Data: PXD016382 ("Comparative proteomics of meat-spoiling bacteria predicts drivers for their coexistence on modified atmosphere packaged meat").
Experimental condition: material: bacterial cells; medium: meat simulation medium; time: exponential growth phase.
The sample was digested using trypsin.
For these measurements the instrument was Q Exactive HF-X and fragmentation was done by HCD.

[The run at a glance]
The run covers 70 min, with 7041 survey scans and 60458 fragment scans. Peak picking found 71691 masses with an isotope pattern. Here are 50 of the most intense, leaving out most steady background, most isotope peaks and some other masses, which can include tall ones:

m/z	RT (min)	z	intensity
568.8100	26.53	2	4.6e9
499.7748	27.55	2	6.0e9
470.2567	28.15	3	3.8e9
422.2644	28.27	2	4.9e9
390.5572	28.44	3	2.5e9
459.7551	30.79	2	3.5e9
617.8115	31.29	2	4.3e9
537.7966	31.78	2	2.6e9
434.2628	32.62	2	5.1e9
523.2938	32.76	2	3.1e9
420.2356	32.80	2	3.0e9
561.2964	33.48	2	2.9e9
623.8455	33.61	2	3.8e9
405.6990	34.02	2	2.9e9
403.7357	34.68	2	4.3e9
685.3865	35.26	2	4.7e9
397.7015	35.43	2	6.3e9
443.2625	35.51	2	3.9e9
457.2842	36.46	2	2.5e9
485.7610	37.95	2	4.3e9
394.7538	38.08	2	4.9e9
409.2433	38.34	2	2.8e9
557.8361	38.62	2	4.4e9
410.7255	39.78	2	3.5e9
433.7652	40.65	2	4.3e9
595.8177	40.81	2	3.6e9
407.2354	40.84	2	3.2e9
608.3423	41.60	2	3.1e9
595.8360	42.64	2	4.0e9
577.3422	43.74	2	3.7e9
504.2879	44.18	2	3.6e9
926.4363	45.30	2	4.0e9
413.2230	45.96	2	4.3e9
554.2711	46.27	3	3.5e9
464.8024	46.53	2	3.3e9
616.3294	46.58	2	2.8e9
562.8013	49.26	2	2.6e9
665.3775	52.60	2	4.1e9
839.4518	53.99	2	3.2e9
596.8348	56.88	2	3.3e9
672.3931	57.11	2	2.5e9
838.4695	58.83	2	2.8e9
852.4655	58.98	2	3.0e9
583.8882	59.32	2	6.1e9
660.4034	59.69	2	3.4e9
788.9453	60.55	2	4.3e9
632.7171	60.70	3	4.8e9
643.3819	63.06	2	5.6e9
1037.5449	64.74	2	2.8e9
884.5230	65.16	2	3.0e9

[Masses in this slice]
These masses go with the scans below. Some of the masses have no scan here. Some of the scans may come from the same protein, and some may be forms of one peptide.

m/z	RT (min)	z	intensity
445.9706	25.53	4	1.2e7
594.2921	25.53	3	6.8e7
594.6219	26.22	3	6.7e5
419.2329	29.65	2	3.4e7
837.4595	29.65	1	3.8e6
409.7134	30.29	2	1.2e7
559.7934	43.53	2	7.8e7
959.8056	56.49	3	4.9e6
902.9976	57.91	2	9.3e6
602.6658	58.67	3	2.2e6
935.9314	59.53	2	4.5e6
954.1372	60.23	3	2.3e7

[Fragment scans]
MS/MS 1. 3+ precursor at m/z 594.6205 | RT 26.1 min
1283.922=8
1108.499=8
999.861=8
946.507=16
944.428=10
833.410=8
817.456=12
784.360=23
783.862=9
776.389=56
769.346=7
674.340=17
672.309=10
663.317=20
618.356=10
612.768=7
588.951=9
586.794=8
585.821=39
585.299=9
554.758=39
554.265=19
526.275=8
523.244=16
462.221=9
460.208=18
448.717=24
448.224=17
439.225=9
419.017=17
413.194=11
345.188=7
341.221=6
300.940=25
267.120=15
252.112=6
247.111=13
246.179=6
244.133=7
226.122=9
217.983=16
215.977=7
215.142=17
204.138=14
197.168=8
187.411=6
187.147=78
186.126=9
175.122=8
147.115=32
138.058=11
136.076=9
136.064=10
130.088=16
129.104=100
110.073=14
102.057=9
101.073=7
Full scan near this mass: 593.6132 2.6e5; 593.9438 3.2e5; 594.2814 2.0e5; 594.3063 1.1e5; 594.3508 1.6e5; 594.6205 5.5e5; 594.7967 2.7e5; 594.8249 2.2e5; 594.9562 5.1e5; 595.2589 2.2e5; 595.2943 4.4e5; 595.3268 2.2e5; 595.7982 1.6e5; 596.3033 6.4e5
Identified fragments:
ion	m/z
y1 +K	147.12
y3 +YE	439.23
y7^2	448.72
y9 +PD	1108.50
y9^2	554.76
y13^2	784.36
y13^3	523.24
b2 +TL	215.14
b6	674.34
b12^2	672.31
y1-H2O	129.10
y1-NH3	130.09
b12-H2O^2	663.32
a2	187.15
precursor-NH3^3	588.95
int(SEKD)	460.21
E immonium	102.06
Y immonium	136.08
Assignment: TLSEKDPDN[Deamidated]RADYEK
Match confidence: moderate, 65%
Protein: Metal ABC transporter substrate-binding protein (BTBSAS_40079, A0A1D2LM45), if the peptide is right

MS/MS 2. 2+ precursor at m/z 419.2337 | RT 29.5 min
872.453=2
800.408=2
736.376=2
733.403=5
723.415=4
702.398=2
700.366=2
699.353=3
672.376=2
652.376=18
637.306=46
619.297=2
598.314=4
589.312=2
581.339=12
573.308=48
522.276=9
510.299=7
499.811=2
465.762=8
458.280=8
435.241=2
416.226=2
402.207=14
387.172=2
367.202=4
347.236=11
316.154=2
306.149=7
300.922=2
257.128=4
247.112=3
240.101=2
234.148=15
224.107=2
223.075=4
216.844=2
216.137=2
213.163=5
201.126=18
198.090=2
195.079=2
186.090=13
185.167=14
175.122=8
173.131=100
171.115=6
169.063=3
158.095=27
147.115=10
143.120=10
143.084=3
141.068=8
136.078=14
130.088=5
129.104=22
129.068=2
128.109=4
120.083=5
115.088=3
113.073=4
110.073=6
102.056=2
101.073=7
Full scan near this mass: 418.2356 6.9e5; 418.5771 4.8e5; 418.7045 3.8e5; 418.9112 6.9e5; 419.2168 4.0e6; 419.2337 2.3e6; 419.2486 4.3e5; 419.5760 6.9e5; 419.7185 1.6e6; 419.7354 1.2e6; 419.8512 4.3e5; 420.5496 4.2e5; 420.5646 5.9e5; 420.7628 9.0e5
Identified fragments:
ion	m/z
y1 +K	147.12
y2 +S	234.15
y3 +I	347.24
y4 +Y	510.30
y5 +A	581.34
y6 +A	652.38
y7 +A	723.42
b2 +NA	186.09
b3 +A	257.13
y1-H2O	129.10
y1-NH3	130.09
y2-H2O	216.14
b2-NH3	169.06
b3-NH3	240.10
a2	158.10
int(AAY)	306.15
Y immonium	136.08
Assignment: NAAAYISK
Match confidence: very high, 99%
Protein: Metal ABC transporter substrate-binding protein (BTBSAS_40079, A0A1D2LM45)
Further peaks fit a co-eluting peptide: TVDSLM[Oxidation]R, charge 2, m/z 419.22; its peaks: y1 175.12, b2 201.13, b3 316.15, y4 522.28, y5 637.31, y6 736.38

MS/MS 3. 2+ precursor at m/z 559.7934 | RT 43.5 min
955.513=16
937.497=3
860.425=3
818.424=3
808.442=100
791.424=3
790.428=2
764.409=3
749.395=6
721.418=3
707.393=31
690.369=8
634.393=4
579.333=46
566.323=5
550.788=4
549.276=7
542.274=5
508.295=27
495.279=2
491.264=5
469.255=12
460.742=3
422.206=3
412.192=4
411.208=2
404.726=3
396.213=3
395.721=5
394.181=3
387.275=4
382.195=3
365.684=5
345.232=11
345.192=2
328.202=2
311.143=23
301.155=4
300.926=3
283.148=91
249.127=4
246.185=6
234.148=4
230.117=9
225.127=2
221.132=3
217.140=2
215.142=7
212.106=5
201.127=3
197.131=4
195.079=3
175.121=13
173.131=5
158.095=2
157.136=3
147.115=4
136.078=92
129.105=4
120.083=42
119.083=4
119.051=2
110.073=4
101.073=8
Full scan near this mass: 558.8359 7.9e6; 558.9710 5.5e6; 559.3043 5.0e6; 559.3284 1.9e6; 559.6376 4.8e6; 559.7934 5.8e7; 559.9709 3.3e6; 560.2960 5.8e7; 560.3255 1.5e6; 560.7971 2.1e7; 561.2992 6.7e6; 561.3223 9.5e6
Identified fragments:
ion	m/z
y1 +R	175.12
y3 +GL	345.23
y4 +Y	508.30
y5 +A	579.33
y6 +Q	707.39
y7 +T	808.44
y7^2	404.73
y8 +F	955.51
b2 +YF	311.14
b3 +T	412.19
y1-NH3	158.10
y3-NH3	328.20
y4-NH3	491.26
y6-NH3	690.37
y7-H2O	790.43
y7-H2O^2	395.72
y7-NH3^2	396.21
y8-H2O	937.50
y8-H2O^2	469.26
b3-H2O	394.18
a2	283.15
precursor-H2O^2	550.79
int(TQ-H2O)	212.11
int(FT-CO)	221.13
int(TQ)	230.12
int(FT)	249.13
int(TQA)	301.16
Q immonium	101.07
F immonium	120.08
Y immonium	136.08
Assignment: YFTQAYGLR
Match confidence: very high, 99%
Protein: Metal ABC transporter substrate-binding protein (BTBSAS_40079, A0A1D2LM45)

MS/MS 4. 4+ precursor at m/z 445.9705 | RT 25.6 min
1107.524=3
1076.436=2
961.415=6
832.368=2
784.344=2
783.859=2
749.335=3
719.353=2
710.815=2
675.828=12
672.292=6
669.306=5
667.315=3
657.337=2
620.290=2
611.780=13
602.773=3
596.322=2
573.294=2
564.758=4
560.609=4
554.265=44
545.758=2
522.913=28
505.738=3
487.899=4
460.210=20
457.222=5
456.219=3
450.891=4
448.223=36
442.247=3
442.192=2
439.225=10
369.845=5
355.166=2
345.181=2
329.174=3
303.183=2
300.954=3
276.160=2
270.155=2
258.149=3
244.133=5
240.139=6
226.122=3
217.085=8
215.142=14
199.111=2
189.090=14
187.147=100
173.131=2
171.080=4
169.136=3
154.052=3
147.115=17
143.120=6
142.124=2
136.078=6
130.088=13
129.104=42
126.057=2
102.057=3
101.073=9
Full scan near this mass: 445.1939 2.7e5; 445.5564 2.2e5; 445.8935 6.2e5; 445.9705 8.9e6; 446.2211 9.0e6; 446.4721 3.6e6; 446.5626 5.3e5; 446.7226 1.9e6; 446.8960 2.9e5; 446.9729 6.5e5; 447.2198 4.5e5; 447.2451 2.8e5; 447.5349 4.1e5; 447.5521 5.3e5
Identified fragments:
ion	m/z
y1 +K	147.12
y2 +E	276.16
y3 +Y	439.23
y7^2	448.22
y8^2 +D	505.74
y9 +P	1107.52
y9^2	554.27
y9^3	369.85
y10^2 +D	611.78
y11^2 +K	675.83
y11^3	450.89
y13^2 +SE	783.86
y13^3	522.91
y14^3 +L	560.61
b2 +TL	215.14
y1-H2O	129.10
y1-NH3	130.09
y2-H2O	258.15
y10-H2O^2	602.77
y11-NH3^2	667.32
a2	187.15
int(SE-CO)	189.09
int(SE)	217.09
int(KD)	244.13
int(SEK)	345.18
int(KDPD)	456.22
int(DNRA)	457.22
int(SEKD)	460.21
int(PDNRAD)	669.31
E immonium	102.06
Y immonium	136.08
Assignment: TLSEKDPDNRADYEK
Match confidence: very high, 99%
Protein: Metal ABC transporter substrate-binding protein (BTBSAS_40079, A0A1D2LM45)

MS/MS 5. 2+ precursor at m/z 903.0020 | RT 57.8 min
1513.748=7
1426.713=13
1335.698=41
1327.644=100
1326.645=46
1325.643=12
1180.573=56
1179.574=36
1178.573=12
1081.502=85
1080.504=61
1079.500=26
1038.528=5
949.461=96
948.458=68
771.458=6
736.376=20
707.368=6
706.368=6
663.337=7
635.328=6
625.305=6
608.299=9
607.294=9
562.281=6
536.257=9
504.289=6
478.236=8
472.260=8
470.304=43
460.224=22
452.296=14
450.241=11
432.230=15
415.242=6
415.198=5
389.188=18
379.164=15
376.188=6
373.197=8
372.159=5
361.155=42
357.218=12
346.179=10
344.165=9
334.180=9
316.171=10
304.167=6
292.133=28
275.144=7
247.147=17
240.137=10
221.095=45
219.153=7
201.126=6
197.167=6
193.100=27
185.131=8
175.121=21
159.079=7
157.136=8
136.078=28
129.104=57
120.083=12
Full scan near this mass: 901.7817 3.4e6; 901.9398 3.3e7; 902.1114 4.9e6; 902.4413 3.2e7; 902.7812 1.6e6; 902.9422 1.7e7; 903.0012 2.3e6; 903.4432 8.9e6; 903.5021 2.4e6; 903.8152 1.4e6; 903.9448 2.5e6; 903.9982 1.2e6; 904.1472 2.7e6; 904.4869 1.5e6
Identified fragments:
ion	m/z
y3 +NDK	376.19
y6 +TSV	663.34
y9 +FVE	1038.53
y12 +PSL	1335.70
b3 +DLK	357.22
b4 +L	470.30
y1-H2O	129.10
b4-H2O	452.30
a2	201.13
F immonium	120.08
Assignment: DLKLPSLFVETSVNDK
Match confidence: high, 90%
Protein: Metal ABC transporter substrate-binding protein (BTBSAS_40079, A0A1D2LM45)
Further peaks fit a co-eluting peptide: GYASVFVMPDTMSIER, charge 2, m/z 901.94; its peaks: y1 175.12, b2 221.10, b3 292.13, y2 304.17, b4 379.16, b5 478.24, b6 625.31, y5 635.33, y6 736.38, y8 948.46, y9 1079.50, y10 1178.57, y11 1325.64

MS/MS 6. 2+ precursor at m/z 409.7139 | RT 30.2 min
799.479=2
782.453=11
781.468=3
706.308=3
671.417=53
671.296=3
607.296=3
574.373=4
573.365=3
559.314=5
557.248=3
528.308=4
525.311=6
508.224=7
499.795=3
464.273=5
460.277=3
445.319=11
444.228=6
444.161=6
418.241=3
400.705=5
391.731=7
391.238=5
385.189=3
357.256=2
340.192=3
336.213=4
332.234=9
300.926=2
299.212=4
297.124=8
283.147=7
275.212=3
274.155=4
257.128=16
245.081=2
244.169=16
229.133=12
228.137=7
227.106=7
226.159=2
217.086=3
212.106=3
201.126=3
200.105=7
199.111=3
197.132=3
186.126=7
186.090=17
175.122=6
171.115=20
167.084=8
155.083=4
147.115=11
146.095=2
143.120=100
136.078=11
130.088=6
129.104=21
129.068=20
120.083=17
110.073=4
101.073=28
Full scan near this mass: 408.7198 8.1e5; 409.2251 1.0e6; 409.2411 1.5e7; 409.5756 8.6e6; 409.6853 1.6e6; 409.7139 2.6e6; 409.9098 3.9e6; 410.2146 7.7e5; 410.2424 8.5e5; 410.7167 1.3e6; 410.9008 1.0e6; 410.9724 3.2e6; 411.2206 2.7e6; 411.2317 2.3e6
Identified fragments:
ion	m/z
y1 +K	147.12
y2 +P	244.17
y3 +I	357.26
y5 +SD	559.31
y1-NH3	130.09
b4-H2O	444.16
b5-H2O	557.25
a1	101.07
precursor-H2O^2	400.71
Assignment: QMSDIPK
Match confidence: high, 90%
Protein: Metal ABC transporter substrate-binding protein (BTBSAS_40079, A0A1D2LM45)

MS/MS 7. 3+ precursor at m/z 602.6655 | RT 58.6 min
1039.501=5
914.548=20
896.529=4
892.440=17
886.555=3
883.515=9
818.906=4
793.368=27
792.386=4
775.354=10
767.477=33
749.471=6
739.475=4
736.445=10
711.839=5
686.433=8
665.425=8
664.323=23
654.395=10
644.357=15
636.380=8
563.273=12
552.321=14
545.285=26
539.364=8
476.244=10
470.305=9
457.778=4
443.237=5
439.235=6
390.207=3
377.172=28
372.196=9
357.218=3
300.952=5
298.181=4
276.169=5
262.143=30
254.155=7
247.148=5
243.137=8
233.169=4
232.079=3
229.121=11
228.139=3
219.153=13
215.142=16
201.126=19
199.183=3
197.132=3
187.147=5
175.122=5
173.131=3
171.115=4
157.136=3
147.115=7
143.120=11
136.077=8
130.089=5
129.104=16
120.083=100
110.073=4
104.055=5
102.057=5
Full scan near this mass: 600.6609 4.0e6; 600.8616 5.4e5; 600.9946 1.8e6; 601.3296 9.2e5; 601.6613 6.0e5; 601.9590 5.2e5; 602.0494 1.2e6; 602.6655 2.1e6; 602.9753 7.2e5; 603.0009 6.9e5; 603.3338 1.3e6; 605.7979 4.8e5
Compared with scan 5, this peptide measures about 0.99 Da heavier. Recurring here: that scan's b3 and b4. Shifted by that mass: scan 5's y3 to 377.17, y6 to 664.32, y9 to 1039.50.
Identified fragments:
ion	m/z
y1 +K	147.12
y2 +D	262.14
y3 +N[Deamidated]	377.17
y4 +V	476.24
y5 +S	563.27
y6 +T	664.32
y7 +E	793.37
y8 +V	892.44
y9 +F	1039.50
b2 +DL	229.12
b3 +K	357.22
b4 +L	470.31
b6 +PS	654.40
b7 +L	767.48
b8 +F	914.55
b8^2	457.78
y1-H2O	129.10
y1-NH3	130.09
y7-H2O	775.35
b6-H2O	636.38
b7-H2O	749.47
b8-H2O	896.53
a2	201.13
a8	886.56
int(FV-CO)	219.15
int(FV)	247.15
int(LPS)	298.18
E immonium	102.06
F immonium	120.08
Assignment: DLKLPSLFVETSVN[Deamidated]DK
Match confidence: very high, 99%
Protein: Metal ABC transporter substrate-binding protein (BTBSAS_40079, A0A1D2LM45)

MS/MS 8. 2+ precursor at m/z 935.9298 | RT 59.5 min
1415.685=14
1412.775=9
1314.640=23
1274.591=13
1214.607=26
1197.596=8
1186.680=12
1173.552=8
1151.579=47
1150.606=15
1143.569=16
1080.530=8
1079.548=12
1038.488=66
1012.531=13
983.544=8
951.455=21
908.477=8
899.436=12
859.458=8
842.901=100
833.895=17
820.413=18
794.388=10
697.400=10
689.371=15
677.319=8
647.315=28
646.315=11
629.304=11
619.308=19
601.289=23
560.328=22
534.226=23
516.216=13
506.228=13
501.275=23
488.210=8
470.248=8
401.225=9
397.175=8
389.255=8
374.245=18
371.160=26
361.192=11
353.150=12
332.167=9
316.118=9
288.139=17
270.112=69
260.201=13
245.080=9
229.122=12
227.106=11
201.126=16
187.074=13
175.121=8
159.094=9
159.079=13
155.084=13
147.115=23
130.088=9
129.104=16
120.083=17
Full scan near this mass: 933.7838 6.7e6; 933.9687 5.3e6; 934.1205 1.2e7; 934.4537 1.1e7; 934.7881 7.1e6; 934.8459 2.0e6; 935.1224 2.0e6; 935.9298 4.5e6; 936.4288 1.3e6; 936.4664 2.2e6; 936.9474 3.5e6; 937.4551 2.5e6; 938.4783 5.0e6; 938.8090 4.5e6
Identified fragments:
ion	m/z
y1 +K	147.12
y2 +I	260.20
y3 +N	374.25
y4 +W	560.33
y5 +E	689.37
y6 +M	820.41
y7 +M	951.46
y8 +S	1038.49
y9 +L	1151.58
y10 +Y	1314.64
y11 +T	1415.69
y14^2 +PGD	842.90
b2 +GE	187.07
y1-H2O	129.10
y1-NH3	130.09
y14-H2O^2	833.90
a2	159.08
int(PGD)	270.11
int(LSM)	332.17
int(PGDT)	371.16
int(PGDTY)	534.23
int(PGDTYL)	647.32
W immonium	159.09
Assignment: GEPGDTYLSMMEWNIK
Match confidence: high, 90%
Protein: Metal ABC transporter substrate-binding protein (BTBSAS_40079, A0A1D2LM45)
Further peaks fit a co-eluting peptide: EVADEIAMLM[Oxidation]AYEITR, charge 2, m/z 935.96; its peaks: y1 175.12, b2 229.12, y3 389.26, y7 899.44, y8 1012.53, y9 1143.57, y10 1214.61

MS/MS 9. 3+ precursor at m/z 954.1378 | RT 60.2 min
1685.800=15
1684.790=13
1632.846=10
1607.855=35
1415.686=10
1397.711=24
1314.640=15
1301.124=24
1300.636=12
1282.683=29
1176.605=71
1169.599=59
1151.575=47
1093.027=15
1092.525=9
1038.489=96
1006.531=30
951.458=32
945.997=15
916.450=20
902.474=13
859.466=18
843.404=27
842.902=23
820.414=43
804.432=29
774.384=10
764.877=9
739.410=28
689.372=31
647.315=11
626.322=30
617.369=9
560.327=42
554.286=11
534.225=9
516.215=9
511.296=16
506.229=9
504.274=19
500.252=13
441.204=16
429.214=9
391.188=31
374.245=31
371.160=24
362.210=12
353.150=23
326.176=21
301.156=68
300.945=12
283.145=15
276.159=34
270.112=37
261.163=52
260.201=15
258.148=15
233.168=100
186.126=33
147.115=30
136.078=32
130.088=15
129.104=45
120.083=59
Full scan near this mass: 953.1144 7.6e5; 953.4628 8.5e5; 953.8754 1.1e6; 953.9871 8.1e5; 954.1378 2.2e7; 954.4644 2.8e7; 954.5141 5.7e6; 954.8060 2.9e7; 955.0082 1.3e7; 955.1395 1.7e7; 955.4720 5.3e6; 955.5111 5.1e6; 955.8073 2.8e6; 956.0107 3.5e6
Relative to scan 8, the neutral mass is about 989.55 Da heavier. Recurring here: that scan's y5, y6, y7, y8, y9, y10, y11 and y14^2. Shifted by that mass: that scan's b2 to 1176.61 (b11 here).
Identified fragments:
ion	m/z
y1 +K	147.12
y2 +I	260.20
y3 +N	374.25
y4 +W	560.33
y5 +E	689.37
y6 +M	820.41
y7 +M	951.46
y8 +S	1038.49
y9 +L	1151.58
y10 +Y	1314.64
y11 +T	1415.69
y14 +PGD	1684.79
y14^2	842.90
y19^2	1092.53
b2 +LF	261.16
b3 +T	362.21
b11	1176.61
y1-H2O	129.10
y1-NH3	130.09
b15-H2O^2	764.88
a2	233.17
int(PGD)	270.11
int(PGDT)	371.16
int(NKGE)	429.21
int(PGDTY)	534.23
int(PGDTYL)	647.32
F immonium	120.08
Y immonium	136.08
y14^2 13C	843.40
y19^2 13C	1093.03
y14 13C	1685.80
Assignment: LFTDSLANKGEPGDTYLSMMEWNIK
Match confidence: very high, 99%
Protein: Metal ABC transporter substrate-binding protein (BTBSAS_40079, A0A1D2LM45)
Further peaks fit a co-eluting peptide: GKDPLDIYFNQLLDEK, charge 2, m/z 954.51; its peaks: b2 186.13, y2 276.16, b3 301.16, y3 391.19, y4 504.27, b5 511.30, b6 626.32, b7 739.41, y7 859.47, b8 902.47, y8 1006.53, y9 1169.60, y10 1282.68, y11 1397.71, y13 1607.86, b14 1632.85

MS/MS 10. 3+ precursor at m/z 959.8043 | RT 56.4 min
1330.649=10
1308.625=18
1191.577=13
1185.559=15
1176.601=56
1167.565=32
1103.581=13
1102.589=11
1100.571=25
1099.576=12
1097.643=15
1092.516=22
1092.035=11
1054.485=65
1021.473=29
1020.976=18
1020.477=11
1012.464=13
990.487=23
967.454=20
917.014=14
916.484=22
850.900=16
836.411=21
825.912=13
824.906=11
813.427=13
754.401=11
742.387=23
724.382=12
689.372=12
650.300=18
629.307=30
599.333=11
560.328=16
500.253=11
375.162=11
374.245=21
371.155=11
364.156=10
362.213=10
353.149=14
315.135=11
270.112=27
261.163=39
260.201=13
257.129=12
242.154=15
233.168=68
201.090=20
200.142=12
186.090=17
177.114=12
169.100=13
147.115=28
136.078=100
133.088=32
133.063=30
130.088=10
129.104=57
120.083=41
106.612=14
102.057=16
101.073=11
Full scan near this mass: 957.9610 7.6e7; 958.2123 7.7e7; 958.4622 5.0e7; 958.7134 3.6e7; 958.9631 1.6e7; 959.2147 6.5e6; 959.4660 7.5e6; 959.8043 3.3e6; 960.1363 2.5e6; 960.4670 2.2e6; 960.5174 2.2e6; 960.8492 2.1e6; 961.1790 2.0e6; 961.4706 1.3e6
Identified fragments:
ion	m/z
y1 +K	147.12
y2 +I	260.20
y3 +N	374.25
y4 +W	560.33
y5 +E	689.37
y6 +M[Oxidation]	836.41
y7 +M	967.45
y8 +S	1054.49
y9 +L	1167.57
y10 +Y	1330.65
y14^2	850.90
y23^2	1308.63
b2 +LF	261.16
b3 +T	362.21
b11	1176.60
y1-H2O	129.10
y1-NH3	130.09
y8-CH4SO	990.49
y21-H2O^2	1191.58
a2	233.17
int(AN)	186.09
int(PGD)	270.11
int(FTD)	364.16
E immonium	102.06
F immonium	120.08
Y immonium	136.08
Assignment: LFTDSLANKGEPGDTYLSMM[Oxidation]EWNIK as its M+1 isotope
Match confidence: high, 95%
Protein: Metal ABC transporter substrate-binding protein (BTBSAS_40079, A0A1D2LM45)

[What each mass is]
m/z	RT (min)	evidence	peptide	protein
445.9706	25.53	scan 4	TLSEKDPDNRADYEK	Metal ABC transporter substrate-binding protein (A0A1D2LM45)
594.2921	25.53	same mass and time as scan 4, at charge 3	TLSEKDPDNRADYEK	Metal ABC transporter substrate-binding protein (A0A1D2LM45)
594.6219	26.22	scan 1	TLSEKDPDN[Deamidated]RADYEK (uncertain)	Metal ABC transporter substrate-binding protein (A0A1D2LM45), if the peptide is right
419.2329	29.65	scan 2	NAAAYISK	Metal ABC transporter substrate-binding protein (A0A1D2LM45)
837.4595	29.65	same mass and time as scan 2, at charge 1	NAAAYISK	Metal ABC transporter substrate-binding protein (A0A1D2LM45)
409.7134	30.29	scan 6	QMSDIPK	Metal ABC transporter substrate-binding protein (A0A1D2LM45)
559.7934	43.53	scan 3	YFTQAYGLR	Metal ABC transporter substrate-binding protein (A0A1D2LM45)
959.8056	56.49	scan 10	LFTDSLANKGEPGDTYLSMM[Oxidation]EWNIK as its M+1 isotope	Metal ABC transporter substrate-binding protein (A0A1D2LM45)
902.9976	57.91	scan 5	DLKLPSLFVETSVNDK	Metal ABC transporter substrate-binding protein (A0A1D2LM45)
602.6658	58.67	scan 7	DLKLPSLFVETSVN[Deamidated]DK	Metal ABC transporter substrate-binding protein (A0A1D2LM45)
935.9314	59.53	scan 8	GEPGDTYLSMMEWNIK	Metal ABC transporter substrate-binding protein (A0A1D2LM45)
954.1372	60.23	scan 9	LFTDSLANKGEPGDTYLSMMEWNIK	Metal ABC transporter substrate-binding protein (A0A1D2LM45)

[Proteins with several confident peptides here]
- Scans 2, 3, 4, 5, 6, 7, 8, 9 and 10: 7 peptides of Metal ABC transporter substrate-binding protein (BTBSAS_40079, A0A1D2LM45). These scans cover residues 165-187, 198-204, 218-226, 253-268 and 286-310 of its 318 residues. Scan 1 may belong here too.